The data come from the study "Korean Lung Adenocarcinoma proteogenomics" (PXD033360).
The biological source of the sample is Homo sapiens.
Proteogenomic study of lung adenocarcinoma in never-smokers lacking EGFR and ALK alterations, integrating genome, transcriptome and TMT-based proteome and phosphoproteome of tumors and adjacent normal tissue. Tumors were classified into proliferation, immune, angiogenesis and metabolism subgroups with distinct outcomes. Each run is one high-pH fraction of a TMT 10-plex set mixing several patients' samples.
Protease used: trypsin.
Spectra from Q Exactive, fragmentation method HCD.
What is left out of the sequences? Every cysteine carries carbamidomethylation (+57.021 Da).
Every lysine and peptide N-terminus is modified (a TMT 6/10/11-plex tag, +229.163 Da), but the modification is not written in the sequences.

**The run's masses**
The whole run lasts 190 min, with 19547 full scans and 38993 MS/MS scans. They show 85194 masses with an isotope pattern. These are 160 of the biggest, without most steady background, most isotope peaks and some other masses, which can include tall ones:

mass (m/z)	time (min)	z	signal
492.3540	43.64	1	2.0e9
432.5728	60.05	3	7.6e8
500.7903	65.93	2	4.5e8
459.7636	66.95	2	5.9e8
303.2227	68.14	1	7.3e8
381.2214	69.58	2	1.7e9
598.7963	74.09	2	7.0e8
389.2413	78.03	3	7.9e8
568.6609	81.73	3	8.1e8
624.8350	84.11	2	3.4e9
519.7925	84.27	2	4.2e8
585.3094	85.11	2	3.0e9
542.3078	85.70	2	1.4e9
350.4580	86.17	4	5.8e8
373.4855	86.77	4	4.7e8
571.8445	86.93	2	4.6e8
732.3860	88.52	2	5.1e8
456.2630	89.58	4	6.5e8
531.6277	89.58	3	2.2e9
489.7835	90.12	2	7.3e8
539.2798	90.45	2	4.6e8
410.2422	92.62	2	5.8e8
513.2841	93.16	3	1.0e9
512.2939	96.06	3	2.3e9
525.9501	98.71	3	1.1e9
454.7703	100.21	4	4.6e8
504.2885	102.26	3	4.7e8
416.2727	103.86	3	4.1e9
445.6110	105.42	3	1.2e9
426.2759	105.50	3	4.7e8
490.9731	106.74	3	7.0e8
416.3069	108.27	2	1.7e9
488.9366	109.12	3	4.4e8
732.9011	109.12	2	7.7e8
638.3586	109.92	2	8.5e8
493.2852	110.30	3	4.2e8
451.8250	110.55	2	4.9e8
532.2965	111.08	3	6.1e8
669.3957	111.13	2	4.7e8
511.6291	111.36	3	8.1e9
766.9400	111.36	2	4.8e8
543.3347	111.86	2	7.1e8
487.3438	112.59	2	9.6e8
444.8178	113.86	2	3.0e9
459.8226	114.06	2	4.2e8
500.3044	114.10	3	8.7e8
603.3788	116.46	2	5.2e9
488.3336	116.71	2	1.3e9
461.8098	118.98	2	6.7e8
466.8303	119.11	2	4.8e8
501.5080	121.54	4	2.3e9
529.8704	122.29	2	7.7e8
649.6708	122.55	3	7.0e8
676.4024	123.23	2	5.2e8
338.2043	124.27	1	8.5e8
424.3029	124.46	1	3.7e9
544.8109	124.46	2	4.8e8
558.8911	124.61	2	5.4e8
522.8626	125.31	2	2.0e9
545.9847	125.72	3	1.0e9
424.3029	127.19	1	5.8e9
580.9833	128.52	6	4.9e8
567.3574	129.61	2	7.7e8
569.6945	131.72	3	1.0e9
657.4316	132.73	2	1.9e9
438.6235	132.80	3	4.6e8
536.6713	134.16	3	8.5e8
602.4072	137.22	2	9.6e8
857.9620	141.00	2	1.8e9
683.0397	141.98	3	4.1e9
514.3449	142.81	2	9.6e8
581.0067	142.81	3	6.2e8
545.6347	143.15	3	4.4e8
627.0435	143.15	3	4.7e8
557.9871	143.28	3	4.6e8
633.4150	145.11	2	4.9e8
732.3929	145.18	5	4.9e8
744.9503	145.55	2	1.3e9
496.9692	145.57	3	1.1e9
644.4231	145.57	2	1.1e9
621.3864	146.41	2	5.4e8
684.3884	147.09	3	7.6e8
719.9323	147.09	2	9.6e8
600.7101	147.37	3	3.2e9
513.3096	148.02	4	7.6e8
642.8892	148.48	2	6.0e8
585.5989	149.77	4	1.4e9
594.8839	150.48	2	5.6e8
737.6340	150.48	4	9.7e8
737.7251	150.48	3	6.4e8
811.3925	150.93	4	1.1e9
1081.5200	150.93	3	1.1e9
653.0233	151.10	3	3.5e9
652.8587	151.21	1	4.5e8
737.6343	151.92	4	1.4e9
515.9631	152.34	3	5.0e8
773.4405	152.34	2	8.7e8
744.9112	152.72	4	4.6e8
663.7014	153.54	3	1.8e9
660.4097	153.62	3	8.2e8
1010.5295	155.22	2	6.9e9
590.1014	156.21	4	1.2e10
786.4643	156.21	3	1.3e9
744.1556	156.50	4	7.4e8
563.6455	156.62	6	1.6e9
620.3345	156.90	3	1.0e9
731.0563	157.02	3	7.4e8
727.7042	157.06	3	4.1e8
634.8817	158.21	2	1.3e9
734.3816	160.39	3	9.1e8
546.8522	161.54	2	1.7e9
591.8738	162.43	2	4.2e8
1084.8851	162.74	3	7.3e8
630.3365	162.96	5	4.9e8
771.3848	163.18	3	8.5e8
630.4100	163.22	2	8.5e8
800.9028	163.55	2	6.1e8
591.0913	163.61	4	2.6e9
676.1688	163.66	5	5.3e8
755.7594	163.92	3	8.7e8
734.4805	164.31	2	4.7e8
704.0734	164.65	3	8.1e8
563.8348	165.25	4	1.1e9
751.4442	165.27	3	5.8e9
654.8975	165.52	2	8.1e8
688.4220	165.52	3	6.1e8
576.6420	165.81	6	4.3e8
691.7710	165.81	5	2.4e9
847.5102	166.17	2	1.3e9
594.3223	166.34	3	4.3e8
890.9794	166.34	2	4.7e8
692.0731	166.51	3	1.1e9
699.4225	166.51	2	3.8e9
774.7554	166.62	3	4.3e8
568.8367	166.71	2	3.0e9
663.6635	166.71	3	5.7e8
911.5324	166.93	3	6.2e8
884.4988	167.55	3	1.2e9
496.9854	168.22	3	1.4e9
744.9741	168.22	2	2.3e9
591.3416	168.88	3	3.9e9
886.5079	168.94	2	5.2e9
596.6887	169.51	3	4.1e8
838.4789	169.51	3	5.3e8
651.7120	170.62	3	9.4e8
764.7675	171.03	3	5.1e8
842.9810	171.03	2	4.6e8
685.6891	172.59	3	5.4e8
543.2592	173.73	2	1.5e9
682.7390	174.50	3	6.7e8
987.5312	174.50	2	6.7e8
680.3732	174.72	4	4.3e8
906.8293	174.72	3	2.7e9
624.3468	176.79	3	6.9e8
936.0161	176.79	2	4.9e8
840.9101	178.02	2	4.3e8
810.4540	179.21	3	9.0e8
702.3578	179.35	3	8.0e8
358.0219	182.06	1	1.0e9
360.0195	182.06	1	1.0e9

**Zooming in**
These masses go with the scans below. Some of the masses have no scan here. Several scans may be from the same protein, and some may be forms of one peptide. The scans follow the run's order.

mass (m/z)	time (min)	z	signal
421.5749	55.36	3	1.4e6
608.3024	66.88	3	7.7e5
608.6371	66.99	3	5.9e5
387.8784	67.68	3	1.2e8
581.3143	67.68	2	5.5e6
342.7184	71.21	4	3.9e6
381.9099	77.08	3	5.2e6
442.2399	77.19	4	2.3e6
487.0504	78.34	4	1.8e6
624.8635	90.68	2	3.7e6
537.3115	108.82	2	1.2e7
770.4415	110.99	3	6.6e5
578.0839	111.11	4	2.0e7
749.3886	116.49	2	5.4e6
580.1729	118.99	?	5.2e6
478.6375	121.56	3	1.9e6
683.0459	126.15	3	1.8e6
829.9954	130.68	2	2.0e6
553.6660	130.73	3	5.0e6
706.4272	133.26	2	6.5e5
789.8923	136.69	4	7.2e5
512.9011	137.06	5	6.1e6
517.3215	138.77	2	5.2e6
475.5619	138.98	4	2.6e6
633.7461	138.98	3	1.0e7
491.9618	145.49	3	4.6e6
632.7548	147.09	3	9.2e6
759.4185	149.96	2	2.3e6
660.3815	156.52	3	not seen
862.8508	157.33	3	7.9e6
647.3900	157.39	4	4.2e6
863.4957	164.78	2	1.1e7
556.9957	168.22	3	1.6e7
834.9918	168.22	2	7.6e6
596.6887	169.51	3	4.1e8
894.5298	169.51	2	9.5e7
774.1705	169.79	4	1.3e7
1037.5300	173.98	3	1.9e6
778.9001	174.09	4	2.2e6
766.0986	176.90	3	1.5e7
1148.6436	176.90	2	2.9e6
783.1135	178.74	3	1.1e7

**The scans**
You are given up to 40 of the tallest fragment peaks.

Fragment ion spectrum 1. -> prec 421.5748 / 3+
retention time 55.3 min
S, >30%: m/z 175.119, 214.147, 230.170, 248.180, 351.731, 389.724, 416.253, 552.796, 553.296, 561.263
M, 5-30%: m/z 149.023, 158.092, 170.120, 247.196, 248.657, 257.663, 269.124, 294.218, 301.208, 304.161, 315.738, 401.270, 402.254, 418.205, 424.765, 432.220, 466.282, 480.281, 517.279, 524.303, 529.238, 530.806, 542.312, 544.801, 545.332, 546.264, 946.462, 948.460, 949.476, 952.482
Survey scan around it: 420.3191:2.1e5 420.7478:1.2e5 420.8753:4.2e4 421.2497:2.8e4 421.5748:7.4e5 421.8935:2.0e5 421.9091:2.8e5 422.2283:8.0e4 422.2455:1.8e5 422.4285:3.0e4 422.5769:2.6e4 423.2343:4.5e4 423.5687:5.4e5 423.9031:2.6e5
Identified fragments:
- 158.09: y1-NH3
- 175.12: y1
- 230.17: cleaved tag
- 294.22: b1++
- 304.16: y2
- 351.73: b2++
- 416.25: b3++
- 432.22: y4
- 480.28: b5++
- 544.80: b6++
- 561.26: y5
Best candidate: KDEAGER
Assignment confidence: highly likely

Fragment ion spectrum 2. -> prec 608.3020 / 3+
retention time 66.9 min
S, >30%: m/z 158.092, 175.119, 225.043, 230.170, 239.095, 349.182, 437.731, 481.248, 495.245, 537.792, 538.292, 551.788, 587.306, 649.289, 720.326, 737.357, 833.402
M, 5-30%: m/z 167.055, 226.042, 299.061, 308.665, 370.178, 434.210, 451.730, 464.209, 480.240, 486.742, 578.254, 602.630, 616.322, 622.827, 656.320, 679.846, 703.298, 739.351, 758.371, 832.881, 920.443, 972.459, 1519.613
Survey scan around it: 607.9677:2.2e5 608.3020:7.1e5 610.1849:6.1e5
Identified fragments:
- 158.09: y1-NH3
- 175.12: y1
- 230.17: cleaved tag
- 308.67: b3++
- 349.18: y3
- 451.73: b6++
- 464.21: y4
- 495.25: b7++
- 551.79: b8++
- 578.25: y5
- 587.31: b9++
- 616.32: b3
- 622.83: b10++
- 649.29: y6
- 656.32: b4-NH3
- 679.85: b11++
- 703.30: y7-NH3
- 720.33: y7
- 737.36: b12++
- 739.35: y14++
- 920.44: y9
- 972.46: b7-NH3
Best candidate: DRDGTQSLAANDSSR picked at isotope +1
Assignment confidence: almost certain

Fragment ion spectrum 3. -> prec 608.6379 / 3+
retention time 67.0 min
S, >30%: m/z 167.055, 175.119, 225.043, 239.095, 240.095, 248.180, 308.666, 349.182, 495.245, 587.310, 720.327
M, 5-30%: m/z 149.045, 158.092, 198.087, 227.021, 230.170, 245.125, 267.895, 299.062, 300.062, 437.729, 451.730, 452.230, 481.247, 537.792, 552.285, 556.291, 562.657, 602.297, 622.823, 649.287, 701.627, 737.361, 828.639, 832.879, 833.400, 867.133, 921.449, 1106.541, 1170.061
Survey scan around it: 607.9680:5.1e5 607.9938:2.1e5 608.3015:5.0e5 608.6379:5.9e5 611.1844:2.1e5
Identified fragments:
- 158.09: y1-NH3
- 175.12: y1
- 230.17: cleaved tag
- 245.13: y2-NH3
- 308.67: b3++
- 349.18: y3
- 451.73: b6++
- 452.23: b6++ isotope
- 495.25: b7++
- 587.31: b9++
- 602.30: precursor-NH3+++
- 622.82: b10++
- 649.29: y6
- 720.33: y7
- 737.36: b12++
Best candidate: DRDGTQSLAANDSSR picked at isotope +2
Assignment confidence: almost certain

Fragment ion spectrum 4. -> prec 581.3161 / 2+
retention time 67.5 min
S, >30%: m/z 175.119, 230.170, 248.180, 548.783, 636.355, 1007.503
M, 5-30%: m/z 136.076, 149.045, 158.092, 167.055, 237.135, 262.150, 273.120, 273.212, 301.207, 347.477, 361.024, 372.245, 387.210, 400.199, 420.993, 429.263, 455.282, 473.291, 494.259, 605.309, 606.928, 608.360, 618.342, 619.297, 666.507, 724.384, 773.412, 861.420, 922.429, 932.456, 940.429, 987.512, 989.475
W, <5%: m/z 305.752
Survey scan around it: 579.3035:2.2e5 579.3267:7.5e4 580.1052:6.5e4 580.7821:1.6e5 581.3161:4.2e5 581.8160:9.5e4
Identified fragments:
- 136.08: imm. Y
- 158.09: y1-NH3
- 175.12: y1
- 230.17: cleaved tag
- 237.14: int HV
- 273.12: y2-NH3
- 273.21: a1
- 301.21: b1
- 372.25: b2
- 387.21: b5++
- 400.20: int YHV
- 455.28: b3-H2O
- 473.29: b3
- 494.26: b7++
- 608.36: a4
- 618.34: b4-H2O
- 636.36: b4
- 773.41: b5
- 861.42: y7
- 987.51: b7
Best candidate: AATYHVDR
Assignment confidence: almost certain

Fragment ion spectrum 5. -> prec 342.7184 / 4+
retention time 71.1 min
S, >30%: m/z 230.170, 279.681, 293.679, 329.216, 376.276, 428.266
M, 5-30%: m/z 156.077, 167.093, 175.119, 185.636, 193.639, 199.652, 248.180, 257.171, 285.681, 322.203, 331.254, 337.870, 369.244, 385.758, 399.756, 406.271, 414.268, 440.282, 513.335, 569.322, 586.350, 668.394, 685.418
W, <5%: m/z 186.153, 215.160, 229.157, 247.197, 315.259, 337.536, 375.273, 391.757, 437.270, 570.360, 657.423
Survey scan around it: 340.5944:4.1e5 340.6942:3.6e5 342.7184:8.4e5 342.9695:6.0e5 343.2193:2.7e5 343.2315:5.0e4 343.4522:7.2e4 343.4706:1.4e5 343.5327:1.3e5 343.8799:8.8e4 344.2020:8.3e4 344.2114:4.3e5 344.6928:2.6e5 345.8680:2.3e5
Identified fragments:
- 193.64: b1++
- 229.16: b2++
- 230.17: cleaved tag
- 257.17: y2++
- 285.68: y3++
- 293.68: b3++
- 376.28: y1
- 391.76: y5++
- 399.76: b5++
- 428.27: b6++
- 440.28: b2-NH3
- 513.34: y2
- 569.32: b3-NH3
- 570.36: y3
- 586.35: b3
- 657.42: a4
- 668.39: b4-NH3
- 685.42: b4
Best candidate: RAEVLGHK
Assignment confidence: almost certain

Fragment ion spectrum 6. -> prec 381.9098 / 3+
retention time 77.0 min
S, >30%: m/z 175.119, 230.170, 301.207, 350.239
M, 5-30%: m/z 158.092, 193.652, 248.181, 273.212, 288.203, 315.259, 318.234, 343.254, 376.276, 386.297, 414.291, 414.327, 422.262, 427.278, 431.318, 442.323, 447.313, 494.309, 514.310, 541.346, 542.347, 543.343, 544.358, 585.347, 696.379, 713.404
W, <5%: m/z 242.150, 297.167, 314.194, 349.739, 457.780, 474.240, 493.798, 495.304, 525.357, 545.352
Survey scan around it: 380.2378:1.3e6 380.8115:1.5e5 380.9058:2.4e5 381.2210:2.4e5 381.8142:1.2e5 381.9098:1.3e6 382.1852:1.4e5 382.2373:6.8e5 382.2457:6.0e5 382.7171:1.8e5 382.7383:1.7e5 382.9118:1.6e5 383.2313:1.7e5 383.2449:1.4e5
Identified fragments:
- 158.09: y1-NH3
- 175.12: y1
- 230.17: cleaved tag
- 273.21: a1
- 301.21: b1
- 314.19: y2-NH3
- 386.30: a2
- 414.29: b2
- 422.26: y7++
- 427.28: y3-NH3
- 514.31: y4-NH3
- 542.35: b3
- 585.35: y5-NH3
- 713.40: y6-NH3
Best candidate: AIQASIRR
Assignment confidence: almost certain

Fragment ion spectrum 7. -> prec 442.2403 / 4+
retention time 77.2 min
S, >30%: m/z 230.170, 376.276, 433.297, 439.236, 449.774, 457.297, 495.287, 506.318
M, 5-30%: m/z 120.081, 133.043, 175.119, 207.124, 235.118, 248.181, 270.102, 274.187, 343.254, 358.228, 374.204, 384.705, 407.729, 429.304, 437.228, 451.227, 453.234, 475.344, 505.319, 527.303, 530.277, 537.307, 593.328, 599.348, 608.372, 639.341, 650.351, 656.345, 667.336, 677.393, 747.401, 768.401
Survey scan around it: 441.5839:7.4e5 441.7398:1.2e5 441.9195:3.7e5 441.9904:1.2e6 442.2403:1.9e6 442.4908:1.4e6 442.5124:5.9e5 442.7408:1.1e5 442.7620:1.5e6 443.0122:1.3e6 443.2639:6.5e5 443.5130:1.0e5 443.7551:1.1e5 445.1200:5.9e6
Identified fragments:
- 120.08: imm. F
- 230.17: cleaved tag
- 376.28: y1
- 451.23: b6++
- 475.34: y2
- 530.28: b3
- 639.34: a4
- 667.34: b4
Best candidate: GENHPHFEGGVK
Assignment confidence: highly likely
Probably co-isolated: QHICHIPGCGK (4+, m/z 441.99): y2 433.30, b2 495.29, y3 593.33, b3 608.37, y4 650.35, y5 747.40, b4 768.40

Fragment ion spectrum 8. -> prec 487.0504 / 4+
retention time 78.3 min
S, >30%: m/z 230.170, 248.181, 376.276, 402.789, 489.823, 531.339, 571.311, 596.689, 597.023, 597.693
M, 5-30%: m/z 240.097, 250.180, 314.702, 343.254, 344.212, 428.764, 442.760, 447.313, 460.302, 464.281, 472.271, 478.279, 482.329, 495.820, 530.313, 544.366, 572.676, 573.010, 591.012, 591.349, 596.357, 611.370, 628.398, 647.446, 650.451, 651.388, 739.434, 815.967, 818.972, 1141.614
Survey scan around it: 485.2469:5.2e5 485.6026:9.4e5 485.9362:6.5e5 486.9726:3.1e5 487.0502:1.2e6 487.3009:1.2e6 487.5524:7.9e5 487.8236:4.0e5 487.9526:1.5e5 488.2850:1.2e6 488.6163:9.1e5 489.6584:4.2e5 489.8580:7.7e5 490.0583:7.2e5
Identified fragments:
- 230.17: cleaved tag
- 250.18: b2++
- 314.70: b3++
- 343.25: b1
- 376.28: y1
- 402.79: y3++
- 442.76: b5++
- 460.30: y4++
- 478.28: b6++
- 482.33: b2-NH3
- 495.82: y5++
- 531.34: y6++
- 571.31: b8++
- 611.37: b3-NH3
- 628.40: b3
- 739.43: b4-NH3
- 1141.61: b8
Best candidate: LREQQAADAKK
Assignment confidence: almost certain

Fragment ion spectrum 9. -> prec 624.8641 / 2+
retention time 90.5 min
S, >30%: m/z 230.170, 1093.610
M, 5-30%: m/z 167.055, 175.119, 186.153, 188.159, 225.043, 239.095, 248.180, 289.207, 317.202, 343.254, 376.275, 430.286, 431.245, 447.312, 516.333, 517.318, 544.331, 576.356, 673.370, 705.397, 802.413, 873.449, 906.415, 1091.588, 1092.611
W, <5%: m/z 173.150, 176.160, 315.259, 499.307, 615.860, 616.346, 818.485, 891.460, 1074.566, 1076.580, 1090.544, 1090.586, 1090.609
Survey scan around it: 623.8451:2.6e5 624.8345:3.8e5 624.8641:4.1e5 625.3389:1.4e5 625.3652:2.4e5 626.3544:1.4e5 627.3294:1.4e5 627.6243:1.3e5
Identified fragments:
- 230.17: cleaved tag
- 376.28: y1
- 430.29: y2-NH3
- 431.25: b2
- 447.31: y2
- 516.33: a3
- 544.33: b3
- 576.36: y3
- 615.86: precursor-H2O++
- 616.35: precursor-NH3++
- 673.37: b4
- 705.40: y4
- 802.41: b5
- 818.49: y5
- 873.45: b6
Best candidate: NSLEEAK
Assignment confidence: highly likely

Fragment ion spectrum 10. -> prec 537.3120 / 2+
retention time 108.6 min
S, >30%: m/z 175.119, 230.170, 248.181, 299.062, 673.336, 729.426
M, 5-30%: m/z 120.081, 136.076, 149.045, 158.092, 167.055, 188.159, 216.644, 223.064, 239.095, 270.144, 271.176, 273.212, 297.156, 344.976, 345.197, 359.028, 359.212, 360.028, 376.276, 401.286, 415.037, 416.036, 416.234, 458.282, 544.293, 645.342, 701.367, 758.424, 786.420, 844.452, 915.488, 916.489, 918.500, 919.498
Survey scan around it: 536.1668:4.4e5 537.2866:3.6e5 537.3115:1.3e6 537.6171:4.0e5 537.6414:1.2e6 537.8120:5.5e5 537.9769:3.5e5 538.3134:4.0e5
Identified fragments:
- 158.09: y1-NH3
- 175.12: y1
- 230.17: cleaved tag
- 271.18: y2-NH3
- 345.20: b1
- 401.29: y3
- 416.23: b2
- 544.29: b3
- 645.34: a4
- 673.34: b4
- 729.43: y6
- 758.42: a5
- 786.42: b5
Best candidate: DAQELLR
Assignment confidence: more likely than not
Could also be: DAQEIIR [less likely]
The I/L forms fit the peaks equally well.

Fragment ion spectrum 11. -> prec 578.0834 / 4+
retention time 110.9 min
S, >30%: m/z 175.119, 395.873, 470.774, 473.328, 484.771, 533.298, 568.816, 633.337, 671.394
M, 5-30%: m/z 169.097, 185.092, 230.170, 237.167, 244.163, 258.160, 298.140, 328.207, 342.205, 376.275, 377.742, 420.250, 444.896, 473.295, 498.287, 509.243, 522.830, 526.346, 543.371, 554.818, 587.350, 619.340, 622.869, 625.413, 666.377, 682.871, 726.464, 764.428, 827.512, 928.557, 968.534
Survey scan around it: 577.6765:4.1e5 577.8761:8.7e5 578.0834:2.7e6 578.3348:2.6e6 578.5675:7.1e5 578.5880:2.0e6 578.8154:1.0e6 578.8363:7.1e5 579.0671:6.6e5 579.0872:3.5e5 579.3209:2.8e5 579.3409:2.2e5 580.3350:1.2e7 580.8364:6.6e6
Identified fragments:
- 169.10: int PA
- 175.12: y1
- 230.17: cleaved tag
- 258.16: b2++
- 298.14: int EPA
- 342.21: b4++
- 420.25: b6++
- 473.30: y8++
- 484.77: b7++
- 498.29: b2-NH3
- 522.83: y9++
- 526.35: y4-NH3
- 533.30: b8++
- 543.37: y4
- 568.82: b9++
- 587.35: y10++
- 622.87: y11++
- 625.41: y5-NH3
- 633.34: b10++
- 666.38: b4-NH3
- 671.39: y12++
- 682.87: b11++
- 726.46: y6-NH3
- 764.43: y14++
- 827.51: y7-NH3
- 928.56: y8-NH3
- 968.53: b7
Best candidate: REPAVGEPAEVTTTVLVRR
Assignment confidence: almost certain

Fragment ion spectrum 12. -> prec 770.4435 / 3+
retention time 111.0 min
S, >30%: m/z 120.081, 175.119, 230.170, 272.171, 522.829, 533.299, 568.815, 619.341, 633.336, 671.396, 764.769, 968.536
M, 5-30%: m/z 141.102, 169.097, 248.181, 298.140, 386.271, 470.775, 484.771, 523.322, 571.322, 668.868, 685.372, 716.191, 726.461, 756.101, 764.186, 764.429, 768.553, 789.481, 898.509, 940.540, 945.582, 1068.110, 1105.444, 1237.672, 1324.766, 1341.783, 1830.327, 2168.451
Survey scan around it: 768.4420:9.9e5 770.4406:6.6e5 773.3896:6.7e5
Same neutral mass as scan 11, at another charge and at about the same time. Recurring here: that scan's b7++, b8++, b9++, b10++, y1, y9++, y12++ and y14++.
Identified fragments:
- 141.10: int PA-CO
- 169.10: int PA
- 175.12: y1
- 230.17: cleaved tag
- 298.14: int EPA
- 386.27: b1
- 484.77: b7++
- 522.83: y9++
- 533.30: b8++
- 568.82: b9++
- 633.34: b10++
- 671.40: y12++
- 726.46: y6-NH3
- 764.43: y14++
- 764.77: precursor-NH3+++
- 940.54: a7
- 945.58: y8
- 968.54: b7
- 1068.11: b18++
- 1324.77: y12-NH3
- 1341.78: y12
Best candidate: REPAVGEPAEVTTTVLVRR
Assignment confidence: highly likely

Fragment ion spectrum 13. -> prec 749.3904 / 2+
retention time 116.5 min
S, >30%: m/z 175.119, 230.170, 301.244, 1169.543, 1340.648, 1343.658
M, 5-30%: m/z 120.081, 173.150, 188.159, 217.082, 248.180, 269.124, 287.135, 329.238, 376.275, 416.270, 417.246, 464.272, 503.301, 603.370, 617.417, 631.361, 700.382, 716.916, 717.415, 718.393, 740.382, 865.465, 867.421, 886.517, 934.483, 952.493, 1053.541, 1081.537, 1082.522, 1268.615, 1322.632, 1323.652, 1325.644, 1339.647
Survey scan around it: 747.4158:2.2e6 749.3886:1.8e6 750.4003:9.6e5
Identified fragments:
- 120.08: imm. F
- 175.12: y1
- 217.08: int SE
- 230.17: cleaved tag
- 287.14: y2-NH3
- 301.24: a1
- 329.24: b1
- 416.27: b2
- 417.25: y3
- 503.30: b3
- 603.37: a4
- 631.36: b4
- 700.38: b5-H2O
- 718.39: b5
- 740.38: precursor-H2O++
- 865.47: b6
- 867.42: y7
- 934.48: b7-H2O
- 952.49: b7
- 1053.54: a8
- 1081.54: b8
- 1169.54: y10
- 1323.65: b10
Best candidate: VSSQSFSEIER
Assignment confidence: almost certain

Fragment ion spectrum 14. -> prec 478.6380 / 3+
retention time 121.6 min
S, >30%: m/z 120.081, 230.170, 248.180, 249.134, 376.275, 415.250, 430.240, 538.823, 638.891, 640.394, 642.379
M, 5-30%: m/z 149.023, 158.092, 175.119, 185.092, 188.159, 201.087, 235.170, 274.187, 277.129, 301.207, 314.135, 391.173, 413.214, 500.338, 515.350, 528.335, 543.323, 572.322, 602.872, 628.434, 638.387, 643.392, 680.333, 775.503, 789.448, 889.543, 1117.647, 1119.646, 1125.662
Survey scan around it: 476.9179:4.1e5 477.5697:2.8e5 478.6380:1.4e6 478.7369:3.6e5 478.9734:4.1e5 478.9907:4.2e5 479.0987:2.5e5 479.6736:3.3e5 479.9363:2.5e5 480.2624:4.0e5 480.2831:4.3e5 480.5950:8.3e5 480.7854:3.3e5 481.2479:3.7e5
Identified fragments:
- 120.08: imm. F
- 230.17: cleaved tag
- 301.21: b1
- 376.28: y1
- 415.25: b2
- 500.34: a3
- 515.35: y2-NH3
- 528.34: b3
- 628.43: y3-NH3
- 642.38: b4
- 775.50: y4-NH3
- 789.45: b5
- 889.54: y5-NH3
Best candidate: ANINFLRK
Assignment confidence: almost certain

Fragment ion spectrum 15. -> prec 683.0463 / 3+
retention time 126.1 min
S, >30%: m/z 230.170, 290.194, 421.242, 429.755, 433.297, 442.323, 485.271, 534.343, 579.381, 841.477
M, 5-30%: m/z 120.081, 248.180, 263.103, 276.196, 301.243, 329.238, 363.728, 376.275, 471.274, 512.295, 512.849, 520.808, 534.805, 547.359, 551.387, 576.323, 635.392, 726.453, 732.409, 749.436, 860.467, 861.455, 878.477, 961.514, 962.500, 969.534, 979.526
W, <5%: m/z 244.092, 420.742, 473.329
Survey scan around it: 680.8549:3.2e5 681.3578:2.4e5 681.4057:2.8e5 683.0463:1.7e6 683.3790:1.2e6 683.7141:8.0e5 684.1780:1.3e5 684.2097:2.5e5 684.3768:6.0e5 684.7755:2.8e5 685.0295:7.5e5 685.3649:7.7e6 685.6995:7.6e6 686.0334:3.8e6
Identified fragments:
- 120.08: imm. F
- 230.17: cleaved tag
- 244.09: int DQ
- 263.10: int FD
- 290.19: b3++
- 301.24: a1
- 329.24: b1
- 363.73: b4++
- 376.28: y1
- 421.24: b5++
- 433.30: y2
- 442.32: b2
- 485.27: b6++
- 534.34: y3
- 534.81: b7++
- 551.39: a3
- 576.32: b8-H2O++
- 579.38: b3
- 635.39: y4
- 726.45: b4
- 732.41: y5-NH3
- 749.44: y5
- 841.48: b5
- 860.47: y6-H2O
- 861.46: y6-NH3
- 878.48: y6
- 961.51: y7-H2O
- 962.50: y7-NH3
- 969.53: b6
- 979.53: y7
Best candidate: VLHFDQVTENTTGK
Assignment confidence: almost certain

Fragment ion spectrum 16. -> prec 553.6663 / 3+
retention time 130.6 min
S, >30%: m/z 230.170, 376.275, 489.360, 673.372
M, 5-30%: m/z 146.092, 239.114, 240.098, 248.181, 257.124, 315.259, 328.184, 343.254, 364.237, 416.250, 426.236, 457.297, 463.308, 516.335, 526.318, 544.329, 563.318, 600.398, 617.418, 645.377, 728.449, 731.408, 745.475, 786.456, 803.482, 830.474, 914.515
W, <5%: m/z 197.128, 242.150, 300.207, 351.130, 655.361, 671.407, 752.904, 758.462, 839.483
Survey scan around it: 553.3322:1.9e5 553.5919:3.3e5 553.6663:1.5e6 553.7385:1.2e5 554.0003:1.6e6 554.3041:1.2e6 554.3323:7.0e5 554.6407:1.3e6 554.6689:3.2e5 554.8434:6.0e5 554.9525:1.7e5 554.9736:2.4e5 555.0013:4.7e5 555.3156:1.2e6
Identified fragments:
- 230.17: cleaved tag
- 242.15: int LQ
- 257.12: int QQ
- 315.26: a1
- 343.25: b1
- 376.28: y1
- 457.30: b2
- 489.36: y2
- 516.34: a3
- 526.32: b3-H2O
- 544.33: b3
- 617.42: y3
- 645.38: a4
- 655.36: b4-H2O
- 673.37: b4
- 728.45: y4-NH3
- 745.48: y4
- 758.46: a5
- 786.46: b5
- 914.52: b6
Best candidate: LNSELQQQLK
Assignment confidence: almost certain

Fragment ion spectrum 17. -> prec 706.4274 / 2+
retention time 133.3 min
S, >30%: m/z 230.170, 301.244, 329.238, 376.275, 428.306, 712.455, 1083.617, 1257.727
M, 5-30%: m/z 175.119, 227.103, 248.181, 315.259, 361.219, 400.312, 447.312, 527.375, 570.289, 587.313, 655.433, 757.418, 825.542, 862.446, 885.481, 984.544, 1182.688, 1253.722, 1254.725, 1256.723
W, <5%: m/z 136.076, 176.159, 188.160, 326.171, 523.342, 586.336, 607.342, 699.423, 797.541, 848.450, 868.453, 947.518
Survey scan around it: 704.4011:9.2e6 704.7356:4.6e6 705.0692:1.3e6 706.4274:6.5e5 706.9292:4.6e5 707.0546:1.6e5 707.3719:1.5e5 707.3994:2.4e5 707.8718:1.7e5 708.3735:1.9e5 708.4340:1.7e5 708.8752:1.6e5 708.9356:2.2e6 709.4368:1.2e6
Identified fragments:
- 175.12: y1
- 227.10: int PE
- 230.17: cleaved tag
- 301.24: a1
- 326.17: int PEV
- 329.24: b1
- 361.22: y3
- 400.31: a2
- 428.31: b2
- 527.38: b3
- 570.29: y5-NH3
- 587.31: y5
- 655.43: b4
- 712.46: b5
- 757.42: y7
- 797.54: a6
- 825.54: b6
- 868.45: y8-NH3
- 885.48: y8
- 984.54: y9
- 1083.62: y10
Best candidate: VVVQGIPEVSR
Assignment confidence: almost certain

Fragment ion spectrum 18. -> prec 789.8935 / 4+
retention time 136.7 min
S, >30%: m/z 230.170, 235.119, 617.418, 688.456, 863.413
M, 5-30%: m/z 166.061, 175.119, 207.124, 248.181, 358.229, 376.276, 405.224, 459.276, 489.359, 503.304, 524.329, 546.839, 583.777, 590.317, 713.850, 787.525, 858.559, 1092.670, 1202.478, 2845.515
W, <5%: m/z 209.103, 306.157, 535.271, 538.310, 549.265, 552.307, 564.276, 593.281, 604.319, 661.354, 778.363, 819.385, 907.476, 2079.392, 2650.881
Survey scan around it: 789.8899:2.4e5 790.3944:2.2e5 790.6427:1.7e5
Identified fragments:
- 207.12: int PH-CO
- 209.10: int HA
- 230.17: cleaved tag
- 235.12: int PH
- 306.16: int PHA
- 358.23: b1
- 376.28: y1
- 405.22: int PHAV
- 459.28: b2
- 489.36: y2
- 546.84: y9++
- 549.27: b8++
- 564.28: int PHSLE
- 583.78: b9-H2O++
- 590.32: b3
- 617.42: y4
- 661.35: b4
- 688.46: y5
- 713.85: b11++
- 778.36: b12++
- 787.53: y6
- 858.56: y7
- 863.41: b6
- 1092.67: y9
Best candidate: QTMASDPHSLEEFCSDPHAVAGALK
Assignment confidence: almost certain

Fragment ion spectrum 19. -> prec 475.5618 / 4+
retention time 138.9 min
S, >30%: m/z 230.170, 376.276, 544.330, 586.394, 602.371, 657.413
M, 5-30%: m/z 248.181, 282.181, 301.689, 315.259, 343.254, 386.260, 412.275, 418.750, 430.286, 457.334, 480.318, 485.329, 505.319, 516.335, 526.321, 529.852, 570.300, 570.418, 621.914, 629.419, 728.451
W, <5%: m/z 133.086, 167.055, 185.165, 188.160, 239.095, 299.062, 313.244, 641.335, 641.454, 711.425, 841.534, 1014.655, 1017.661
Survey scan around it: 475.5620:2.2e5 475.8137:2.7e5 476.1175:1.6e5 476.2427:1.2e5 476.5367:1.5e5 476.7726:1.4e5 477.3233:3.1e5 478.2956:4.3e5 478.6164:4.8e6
Identified fragments:
- 230.17: cleaved tag
- 301.69: y3++
- 315.26: a1
- 343.25: b1
- 376.28: y1
- 412.28: b2-H2O
- 430.29: b2
- 457.33: int VK
- 480.32: y4++
- 505.32: y2
- 516.34: a3
- 526.32: b3-H2O
- 529.85: y5++
- 544.33: b3
- 570.42: int LVK
- 586.39: y6++
- 602.37: y3
- 621.91: y7++
- 629.42: a4
- 641.45: int ALVK
- 657.41: b4
- 711.43: b5-NH3
- 728.45: b5
- 841.53: b6
Best candidate: LSNLALVKPEK
Assignment confidence: almost certain

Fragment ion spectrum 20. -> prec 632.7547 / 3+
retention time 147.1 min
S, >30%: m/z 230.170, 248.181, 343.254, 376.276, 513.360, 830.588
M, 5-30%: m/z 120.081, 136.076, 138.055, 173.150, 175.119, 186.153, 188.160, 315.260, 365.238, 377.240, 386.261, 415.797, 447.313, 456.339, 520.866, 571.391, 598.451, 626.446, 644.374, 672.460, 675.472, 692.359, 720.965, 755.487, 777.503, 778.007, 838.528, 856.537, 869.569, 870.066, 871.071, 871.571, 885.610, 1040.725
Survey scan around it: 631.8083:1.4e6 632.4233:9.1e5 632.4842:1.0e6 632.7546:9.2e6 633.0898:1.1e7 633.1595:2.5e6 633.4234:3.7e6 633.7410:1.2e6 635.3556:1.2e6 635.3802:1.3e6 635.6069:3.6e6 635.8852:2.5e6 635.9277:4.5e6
Identified fragments:
- 230.17: cleaved tag
- 315.26: a1
- 343.25: b1
- 376.28: y1
- 415.80: y3++
- 456.34: b2
- 513.36: b3
- 520.87: y5++
- 571.39: y6++
- 598.45: a4
- 626.45: b4
- 720.97: y9++
- 755.49: b5
- 777.50: y10++
- 778.01: y10++ isotope
- 830.59: y3
- 838.53: b6-H2O
- 856.54: b6
- 1040.73: y5
Best candidate: LLGIETPLPKK
Assignment confidence: almost certain

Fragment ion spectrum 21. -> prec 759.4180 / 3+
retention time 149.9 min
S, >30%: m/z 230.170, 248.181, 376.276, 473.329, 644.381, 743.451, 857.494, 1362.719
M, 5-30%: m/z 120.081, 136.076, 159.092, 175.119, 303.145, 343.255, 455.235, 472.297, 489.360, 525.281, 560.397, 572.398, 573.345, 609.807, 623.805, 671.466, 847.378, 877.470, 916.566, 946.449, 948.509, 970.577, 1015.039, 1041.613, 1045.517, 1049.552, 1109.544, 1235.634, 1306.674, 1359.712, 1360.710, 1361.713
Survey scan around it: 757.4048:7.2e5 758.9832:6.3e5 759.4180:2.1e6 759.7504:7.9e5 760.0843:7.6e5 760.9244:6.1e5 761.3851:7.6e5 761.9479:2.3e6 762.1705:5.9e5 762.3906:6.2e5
Identified fragments:
- 230.17: cleaved tag
- 376.28: y1
- 455.24: b6++
- 489.36: y2
- 560.40: y3
- 623.81: b9++
- 916.57: y6
- 1109.54: b8
Best candidate: HGNLEEAEHLLQDAIK picked at isotope +1
Assignment confidence: highly likely

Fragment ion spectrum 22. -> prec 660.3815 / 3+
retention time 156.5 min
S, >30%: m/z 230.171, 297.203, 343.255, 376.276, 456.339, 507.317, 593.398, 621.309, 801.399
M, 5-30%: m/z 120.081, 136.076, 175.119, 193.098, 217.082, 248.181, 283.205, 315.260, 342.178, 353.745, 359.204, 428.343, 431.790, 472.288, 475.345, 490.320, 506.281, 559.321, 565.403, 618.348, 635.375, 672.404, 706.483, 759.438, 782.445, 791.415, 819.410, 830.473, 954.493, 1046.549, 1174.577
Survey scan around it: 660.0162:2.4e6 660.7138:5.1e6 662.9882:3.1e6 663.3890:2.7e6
Identified fragments:
- 120.08: imm. F
- 136.08: imm. Y
- 230.17: cleaved tag
- 297.20: b3++
- 315.26: a1
- 343.26: b1
- 353.75: b4++
- 376.28: y1
- 428.34: a2
- 431.79: b6++
- 456.34: b2
- 507.32: y2
- 565.40: a3
- 593.40: b3
- 618.35: y3-NH3
- 635.38: y3
- 706.48: b4
- 782.45: y4
- 954.49: y6
- 1174.58: y8
Best candidate: LLHIVGYGDFQMK
Assignment confidence: highly likely

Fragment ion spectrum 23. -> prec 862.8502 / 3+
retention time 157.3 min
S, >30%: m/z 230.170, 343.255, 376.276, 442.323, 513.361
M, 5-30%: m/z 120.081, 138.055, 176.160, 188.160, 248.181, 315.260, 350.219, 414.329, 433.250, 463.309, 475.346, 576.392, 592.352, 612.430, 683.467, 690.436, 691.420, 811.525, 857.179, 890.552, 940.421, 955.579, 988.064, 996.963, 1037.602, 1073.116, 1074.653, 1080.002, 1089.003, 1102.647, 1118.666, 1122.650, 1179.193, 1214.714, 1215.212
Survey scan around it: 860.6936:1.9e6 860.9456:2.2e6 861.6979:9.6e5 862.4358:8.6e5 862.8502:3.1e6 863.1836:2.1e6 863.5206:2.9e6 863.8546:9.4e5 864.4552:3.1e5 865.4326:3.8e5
Identified fragments:
- 120.08: imm. F
- 230.17: cleaved tag
- 315.26: a1
- 343.26: b1
- 376.28: y1
- 414.33: a2
- 442.32: b2
- 475.35: y2
- 513.36: b3
- 576.39: y3
- 612.43: b4
- 683.47: b5
- 690.44: y4
- 811.53: b6
- 857.18: precursor-NH3+++
- 890.55: y6
- 955.58: b8
- 988.06: y16++
- 1037.60: y17++
- 1073.12: y18++
- 1074.65: a9
- 1102.65: b9
- 1118.67: y8
- 1122.65: y19++
Best candidate: LVAVAQSGFPLRVESINTVK
Assignment confidence: almost certain

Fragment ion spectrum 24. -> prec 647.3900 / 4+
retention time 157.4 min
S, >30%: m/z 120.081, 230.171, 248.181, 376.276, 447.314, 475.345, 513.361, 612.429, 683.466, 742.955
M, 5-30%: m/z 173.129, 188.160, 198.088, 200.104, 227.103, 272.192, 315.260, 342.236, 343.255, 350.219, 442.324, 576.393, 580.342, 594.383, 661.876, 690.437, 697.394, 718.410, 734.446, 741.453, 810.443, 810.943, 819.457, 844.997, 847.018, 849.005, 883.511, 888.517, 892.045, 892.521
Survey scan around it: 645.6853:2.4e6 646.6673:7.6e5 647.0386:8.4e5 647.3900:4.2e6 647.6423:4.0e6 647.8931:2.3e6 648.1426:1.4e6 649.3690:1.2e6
Same neutral mass as scan 23, at another charge and at about the same time. Shared peaks include that scan's b2, b3, b4, b5, y1, y2, y3 and y4.
Identified fragments:
- 120.08: imm. F
- 200.10: int AQ
- 230.17: cleaved tag
- 315.26: a1
- 343.26: b1
- 376.28: y1
- 442.32: b2
- 475.35: y2
- 513.36: b3
- 576.39: y3
- 612.43: b4
- 683.47: b5
- 690.44: y4
- 734.45: y11-NH3++
- 742.96: y11++
- 845.00: y13++
- 849.01: b14++
- 883.51: b15-H2O++
- 888.52: y14++
- 892.52: b15++
Best candidate: LVAVAQSGFPLRVESINTVK
Assignment confidence: almost certain

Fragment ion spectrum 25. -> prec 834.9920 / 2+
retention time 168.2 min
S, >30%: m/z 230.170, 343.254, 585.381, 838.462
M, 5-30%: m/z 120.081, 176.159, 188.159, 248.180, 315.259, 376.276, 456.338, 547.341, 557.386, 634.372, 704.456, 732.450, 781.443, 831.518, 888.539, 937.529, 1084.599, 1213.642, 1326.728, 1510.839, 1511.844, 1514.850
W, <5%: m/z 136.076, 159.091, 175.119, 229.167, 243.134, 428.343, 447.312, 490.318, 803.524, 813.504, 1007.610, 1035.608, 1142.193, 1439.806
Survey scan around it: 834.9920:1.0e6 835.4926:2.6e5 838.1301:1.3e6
Identified fragments:
- 120.08: imm. F
- 230.17: cleaved tag
- 243.13: int LE
- 315.26: a1
- 343.25: b1
- 376.28: y1
- 428.34: a2
- 456.34: b2
- 490.32: y2
- 547.34: y3
- 557.39: a3
- 585.38: b3
- 634.37: y4
- 704.46: a4
- 732.45: b4
- 781.44: y5
- 803.52: a5
- 813.50: b5-H2O
- 831.52: b5
- 838.46: y6
- 888.54: b6
- 937.53: y7
- 1007.61: a7
- 1035.61: b7
- 1084.60: y8
- 1213.64: y9
- 1326.73: y10
Best candidate: LLEFVGFSGNK
Assignment confidence: almost certain

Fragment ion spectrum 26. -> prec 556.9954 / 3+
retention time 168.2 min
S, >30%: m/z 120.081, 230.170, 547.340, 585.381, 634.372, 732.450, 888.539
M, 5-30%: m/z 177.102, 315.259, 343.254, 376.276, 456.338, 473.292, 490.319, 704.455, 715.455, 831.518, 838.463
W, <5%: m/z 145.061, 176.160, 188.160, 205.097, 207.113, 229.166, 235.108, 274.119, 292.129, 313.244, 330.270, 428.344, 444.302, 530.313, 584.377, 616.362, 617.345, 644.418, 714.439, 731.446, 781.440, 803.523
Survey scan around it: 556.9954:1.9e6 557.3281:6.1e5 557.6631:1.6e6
Same neutral mass as scan 25, in a different charge state and at about the same time. Shared peaks include scan 25's b5, b6, y1, y2, y3, y4, y5 and y6.
Identified fragments:
- 120.08: imm. F
- 145.06: int SG
- 177.10: int GF-CO
- 205.10: int GF
- 207.11: int FS-CO
- 230.17: cleaved tag
- 235.11: int FS
- 274.12: int GFS-H2O
- 292.13: int GFS
- 315.26: a1
- 343.25: b1
- 376.28: y1
- 428.34: a2
- 456.34: b2
- 473.29: y2-NH3
- 490.32: y2
- 530.31: y3-NH3
- 547.34: y3
- 585.38: b3
- 616.36: y4-H2O
- 617.35: y4-NH3
- 634.37: y4
- 704.46: a4
- 714.44: b4-H2O
- 732.45: b4
- 781.44: y5
- 803.52: a5
- 831.52: b5
- 838.46: y6
- 888.54: b6
Best candidate: LLEFVGFSGNK
Assignment confidence: almost certain

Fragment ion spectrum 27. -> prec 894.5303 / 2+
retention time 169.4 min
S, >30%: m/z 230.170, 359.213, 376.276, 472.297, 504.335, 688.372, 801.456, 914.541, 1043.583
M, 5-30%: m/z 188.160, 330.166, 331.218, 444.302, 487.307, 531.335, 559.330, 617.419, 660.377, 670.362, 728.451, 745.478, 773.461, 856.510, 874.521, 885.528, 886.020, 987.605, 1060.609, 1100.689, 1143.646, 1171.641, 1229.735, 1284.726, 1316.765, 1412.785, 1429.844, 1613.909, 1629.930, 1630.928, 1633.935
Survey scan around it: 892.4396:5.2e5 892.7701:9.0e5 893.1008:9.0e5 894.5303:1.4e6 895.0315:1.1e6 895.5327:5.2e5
Identified fragments:
- 230.17: cleaved tag
- 330.17: int LSE
- 331.22: a1
- 359.21: b1
- 376.28: y1
- 444.30: a2
- 472.30: b2
- 487.31: y2-NH3
- 504.34: y2
- 531.34: a3
- 559.33: b3
- 617.42: y3
- 660.38: a4
- 670.36: b4-H2O
- 688.37: b4
- 728.45: y4-NH3
- 745.48: y4
- 773.46: a5
- 801.46: b5
- 856.51: y5-H2O
- 874.52: y5
- 885.53: precursor-H2O++
- 886.02: precursor-NH3++
- 914.54: b6
- 987.61: y6
- 1043.58: b7
- 1100.69: y7
- 1143.65: a8
- 1171.64: b8
- 1229.74: y8
- 1284.73: b9
- 1316.77: y9
- 1412.79: b10
- 1429.84: y10
Best candidate: ELSELIEQLQK
Assignment confidence: almost certain

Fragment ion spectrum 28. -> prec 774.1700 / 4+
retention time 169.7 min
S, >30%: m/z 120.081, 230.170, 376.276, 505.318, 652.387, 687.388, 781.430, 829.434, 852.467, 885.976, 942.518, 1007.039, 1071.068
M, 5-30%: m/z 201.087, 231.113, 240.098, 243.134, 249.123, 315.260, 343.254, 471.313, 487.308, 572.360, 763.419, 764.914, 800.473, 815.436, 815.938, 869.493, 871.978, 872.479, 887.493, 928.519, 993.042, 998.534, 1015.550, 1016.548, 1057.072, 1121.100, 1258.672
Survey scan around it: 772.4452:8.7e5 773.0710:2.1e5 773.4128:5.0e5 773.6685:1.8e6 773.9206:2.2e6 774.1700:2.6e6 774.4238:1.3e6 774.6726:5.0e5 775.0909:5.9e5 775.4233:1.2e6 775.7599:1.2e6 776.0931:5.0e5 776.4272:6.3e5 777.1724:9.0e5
Identified fragments:
- 120.08: imm. F
- 201.09: int AE
- 230.17: cleaved tag
- 243.13: int EL
- 315.26: a1
- 343.25: b1
- 376.28: y1
- 471.31: b2
- 487.31: y2-H2O
- 505.32: y2
- 572.36: b3
- 652.39: y3
- 687.39: b4
- 763.42: y4-H2O
- 764.91: b11++
- 781.43: y4
- 800.47: b5
- 829.43: b12++
- 852.47: y5
- 869.49: b6-H2O
- 885.98: b13++
- 942.52: b14++
- 998.53: b7-H2O
- 1007.04: b15++
- 1016.55: b7
- 1071.07: b16++
- 1258.67: b9
Best candidate: LQTDISELENRELLEQVAEFEK picked at isotope +2
Assignment confidence: almost certain

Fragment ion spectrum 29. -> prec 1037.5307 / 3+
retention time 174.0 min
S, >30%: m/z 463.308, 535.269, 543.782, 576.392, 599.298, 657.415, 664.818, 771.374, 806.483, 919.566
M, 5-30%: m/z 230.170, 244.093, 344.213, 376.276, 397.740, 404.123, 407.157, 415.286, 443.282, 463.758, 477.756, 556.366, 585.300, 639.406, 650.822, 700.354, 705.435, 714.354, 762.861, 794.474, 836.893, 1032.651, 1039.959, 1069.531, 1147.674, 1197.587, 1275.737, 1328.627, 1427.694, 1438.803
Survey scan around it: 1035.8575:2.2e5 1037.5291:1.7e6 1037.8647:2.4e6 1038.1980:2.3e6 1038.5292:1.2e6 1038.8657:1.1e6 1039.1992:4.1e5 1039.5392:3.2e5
Identified fragments:
- 230.17: cleaved tag
- 244.09: int DQ
- 344.21: b1
- 376.28: y1
- 397.74: b5++
- 404.12: int CDQ
- 407.16: int YQD
- 415.29: a2
- 443.28: b2
- 463.31: y2
- 477.76: b6++
- 535.27: b7++
- 556.37: b3
- 576.39: y3
- 599.30: b8++
- 639.41: b4-H2O
- 657.42: b4
- 664.82: b9++
- 705.44: y4
- 714.35: b10++
- 762.86: b11-NH3++
- 771.37: b11++
- 794.47: b5
- 806.48: y5
- 836.89: b12++
- 919.57: y6
- 1032.65: y7
- 1069.53: b7
- 1147.67: y8
- 1197.59: b8
- 1275.74: y9
- 1328.63: b9
- 1427.69: b10
- 1438.80: y10
Best candidate: NVLTHCDQMVNMYQDILTELSK
Assignment confidence: almost certain

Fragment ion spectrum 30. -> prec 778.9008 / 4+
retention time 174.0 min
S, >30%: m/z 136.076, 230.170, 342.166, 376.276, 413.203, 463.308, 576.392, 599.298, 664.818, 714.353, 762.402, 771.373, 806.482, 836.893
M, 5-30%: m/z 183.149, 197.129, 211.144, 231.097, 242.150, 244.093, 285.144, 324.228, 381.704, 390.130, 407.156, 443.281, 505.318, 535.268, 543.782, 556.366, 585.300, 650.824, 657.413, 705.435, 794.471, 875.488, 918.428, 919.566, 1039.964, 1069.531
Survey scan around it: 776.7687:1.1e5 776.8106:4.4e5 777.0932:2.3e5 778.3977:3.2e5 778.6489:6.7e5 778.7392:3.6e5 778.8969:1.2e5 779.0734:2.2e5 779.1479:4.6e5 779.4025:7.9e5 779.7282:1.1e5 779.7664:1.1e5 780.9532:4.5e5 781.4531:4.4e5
Identified fragments:
- 136.08: imm. Y
- 230.17: cleaved tag
- 231.10: int TE
- 244.09: int DQ
- 376.28: y1
- 407.16: int YQD
- 443.28: b2
- 463.31: y2
- 535.27: b7++
- 556.37: b3
- 576.39: y3
- 599.30: b8++
- 657.41: b4
- 664.82: b9++
- 705.44: y4
- 714.35: b10++
- 771.37: b11++
- 794.47: b5
- 806.48: y5
- 836.89: b12++
- 918.43: b13++
- 919.57: y6
- 1039.96: b15++
- 1069.53: b7
Best candidate: NVLTHCDQMVNMYQDILTELSK picked at isotope +2
Assignment confidence: almost certain

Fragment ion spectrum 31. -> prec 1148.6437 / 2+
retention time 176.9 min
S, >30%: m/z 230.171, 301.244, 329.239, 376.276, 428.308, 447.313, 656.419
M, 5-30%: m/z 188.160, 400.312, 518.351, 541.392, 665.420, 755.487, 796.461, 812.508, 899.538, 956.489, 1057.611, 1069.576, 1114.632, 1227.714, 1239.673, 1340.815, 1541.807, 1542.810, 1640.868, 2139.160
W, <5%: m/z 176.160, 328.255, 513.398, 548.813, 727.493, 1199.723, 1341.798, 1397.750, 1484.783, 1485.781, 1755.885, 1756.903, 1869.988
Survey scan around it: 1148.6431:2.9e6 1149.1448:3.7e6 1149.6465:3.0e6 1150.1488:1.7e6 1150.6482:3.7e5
Identified fragments:
- 230.17: cleaved tag
- 301.24: a1
- 329.24: b1
- 376.28: y1
- 400.31: a2
- 428.31: b2
- 447.31: y2
- 513.40: a3
- 518.35: y3
- 541.39: b3
- 656.42: b4
- 665.42: y4
- 727.49: a5
- 755.49: b5
- 796.46: y5
- 812.51: b6
- 899.54: b7
- 956.49: y6
- 1057.61: b9
- 1069.58: y7
- 1114.63: b10
- 1199.72: a11
- 1227.71: b11
- 1239.67: y9
- 1397.75: y11
- 1484.78: y12
- 1485.78: y12 isotope
- 1541.81: y13
- 1542.81: y13 isotope
- 1640.87: y14
- 1755.89: y15
- 1756.90: y15 isotope
Best candidate: VVLDVGSGTGILCMFAAK
Assignment confidence: almost certain

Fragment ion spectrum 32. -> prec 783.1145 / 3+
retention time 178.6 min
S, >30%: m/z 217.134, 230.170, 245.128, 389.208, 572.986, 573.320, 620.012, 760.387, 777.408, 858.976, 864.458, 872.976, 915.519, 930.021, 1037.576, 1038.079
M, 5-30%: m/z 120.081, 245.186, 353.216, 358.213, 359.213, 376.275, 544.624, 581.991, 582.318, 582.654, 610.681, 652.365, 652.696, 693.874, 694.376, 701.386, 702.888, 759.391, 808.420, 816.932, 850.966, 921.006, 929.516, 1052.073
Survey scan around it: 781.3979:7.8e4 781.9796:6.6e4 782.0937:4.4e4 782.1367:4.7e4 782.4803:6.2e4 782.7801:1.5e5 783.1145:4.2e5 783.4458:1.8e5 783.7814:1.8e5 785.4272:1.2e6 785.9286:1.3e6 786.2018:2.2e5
Identified fragments:
- 120.08: imm. F
- 230.17: cleaved tag
- 245.19: y2
- 358.21: int IPF
- 359.21: b1
- 389.21: b4++
- 693.87: b9-NH3++
- 694.38: b9-NH3++ isotope
- 759.39: b4-H2O
- 760.39: b4-NH3
- 777.41: b4
- 864.46: b12-NH3++
- 872.98: b12++
- 921.01: b13-NH3++
- 929.52: b13++
- 930.02: b13++ isotope
Best candidate: EFRDYPPLRMPIIPFLL picked at isotope +1
Assignment confidence: more likely than not

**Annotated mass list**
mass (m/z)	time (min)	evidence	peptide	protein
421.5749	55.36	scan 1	KDEAGER	PMFBP1
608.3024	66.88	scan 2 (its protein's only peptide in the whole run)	DRDGTQSLAANDSSR picked at isotope +1	DOP1B (rests on one peptide)
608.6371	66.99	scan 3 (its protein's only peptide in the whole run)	DRDGTQSLAANDSSR picked at isotope +2	DOP1B (rests on one peptide)
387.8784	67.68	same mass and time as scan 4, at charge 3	AATYHVDR	SERPINB3 (or a close relative)
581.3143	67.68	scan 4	AATYHVDR	SERPINB3 (or a close relative)
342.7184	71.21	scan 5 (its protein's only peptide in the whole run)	RAEVLGHK	SEPTIN9 (rests on one peptide)
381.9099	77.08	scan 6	AIQASIRR	REPS1
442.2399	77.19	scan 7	GENHPHFEGGVK	TTC39A
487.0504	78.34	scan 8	LREQQAADAKK	ARFGAP2
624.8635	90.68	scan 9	NSLEEAK	PMFBP1
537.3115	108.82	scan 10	DAQELLR (I or L uncertain)	PPL (or a close relative)
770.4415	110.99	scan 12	REPAVGEPAEVTTTVLVRR	ICAM1
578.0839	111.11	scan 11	REPAVGEPAEVTTTVLVRR	ICAM1
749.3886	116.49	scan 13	VSSQSFSEIER	ARFGAP2
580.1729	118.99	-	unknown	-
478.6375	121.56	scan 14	ANINFLRK	POLR3A
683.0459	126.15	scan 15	VLHFDQVTENTTGK	SERPINB3
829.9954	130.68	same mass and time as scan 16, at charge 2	LNSELQQQLK	REPS1 (or a close relative)
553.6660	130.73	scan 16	LNSELQQQLK	REPS1 (or a close relative)
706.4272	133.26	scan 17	VVVQGIPEVSR	POLR3A
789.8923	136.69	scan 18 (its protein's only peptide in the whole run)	QTMASDPHSLEEFCSDPHAVAGALK	BARGIN (or a close relative) (rests on one peptide)
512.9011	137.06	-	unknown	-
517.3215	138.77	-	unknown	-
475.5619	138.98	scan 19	LSNLALVKPEK	PDCD5
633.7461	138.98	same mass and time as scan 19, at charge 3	LSNLALVKPEK	PDCD5
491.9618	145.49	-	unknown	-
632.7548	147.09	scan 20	LLGIETPLPKK	ICAM1
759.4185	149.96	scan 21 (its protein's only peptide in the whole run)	HGNLEEAEHLLQDAIK picked at isotope +1	PRPF39 (rests on one peptide)
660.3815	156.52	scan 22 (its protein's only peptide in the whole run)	LLHIVGYGDFQMK	TSR1 (rests on one peptide)
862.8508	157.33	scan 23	LVAVAQSGFPLRVESINTVK	REPS1
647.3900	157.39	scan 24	LVAVAQSGFPLRVESINTVK	REPS1
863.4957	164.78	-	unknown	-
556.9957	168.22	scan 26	LLEFVGFSGNK	TTC39A
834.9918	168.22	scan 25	LLEFVGFSGNK	TTC39A
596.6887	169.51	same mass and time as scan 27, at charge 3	ELSELIEQLQK	PPL
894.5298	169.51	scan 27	ELSELIEQLQK	PPL
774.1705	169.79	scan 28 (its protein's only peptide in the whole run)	LQTDISELENRELLEQVAEFEK picked at isotope +2	LZTFL1 (rests on one peptide)
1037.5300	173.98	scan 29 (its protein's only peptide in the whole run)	NVLTHCDQMVNMYQDILTELSK	INPP4B (rests on one peptide)
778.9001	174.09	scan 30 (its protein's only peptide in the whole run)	NVLTHCDQMVNMYQDILTELSK picked at isotope +2	INPP4B (rests on one peptide)
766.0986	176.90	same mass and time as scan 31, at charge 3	VVLDVGSGTGILCMFAAK	PRMT1
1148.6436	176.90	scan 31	VVLDVGSGTGILCMFAAK	PRMT1
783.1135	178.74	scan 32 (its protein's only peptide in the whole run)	EFRDYPPLRMPIIPFLL picked at isotope +1 (uncertain)	TECR, if the peptide is right (rests on one peptide)

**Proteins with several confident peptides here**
- Scans 1 and 9: 2 peptides of Polyamine-modulated factor 1-binding protein 1 (PMFBP1, Q8TBY8). These scans cover residues 2-8 and 470-476 of its 1007 residues.
- Scans 4 and 15: 2 peptides of Serpin B3 (SERPINB3, P29508). These scans cover residues 56-77 of its 390 residues. 1 of the peptides could also come from a close relative.
- Scans 6, 16, 23 and 24: 3 peptides of RalBP1-associated Eps domain-containing protein 1 (REPS1, Q96D71). These scans cover residues 75-94, 747-754 and 765-774 of its 796 residues. 1 of the peptides could also come from a close relative.
- Scans 7, 25 and 26: 2 peptides of Tetratricopeptide repeat protein 39A (TTC39A, Q5SRH9). These scans cover residues 213-224 and 244-254 of its 613 residues.
- Scans 8 and 13: 2 peptides of ADP-ribosylation factor GTPase-activating protein 2 (ARFGAP2, Q8N6H7). These scans cover residues 236-246 and 254-264 of its 521 residues.
- Scans 10 and 27: 2 peptides of Periplakin (PPL, O60437). These scans cover residues 26-36 and 331-337 of its 1756 residues. 1 of the peptides could also come from a close relative.
- Scans 11, 12 and 20: 2 peptides of Intercellular adhesion molecule 1 (ICAM1, P05362). These scans cover residues 57-67 and 159-177 of its 532 residues.
- Scans 14 and 17: 2 peptides of DNA-directed RNA polymerase III subunit RPC1 (POLR3A, O14802). These scans cover residues 399-406 and 1199-1209 of its 1390 residues.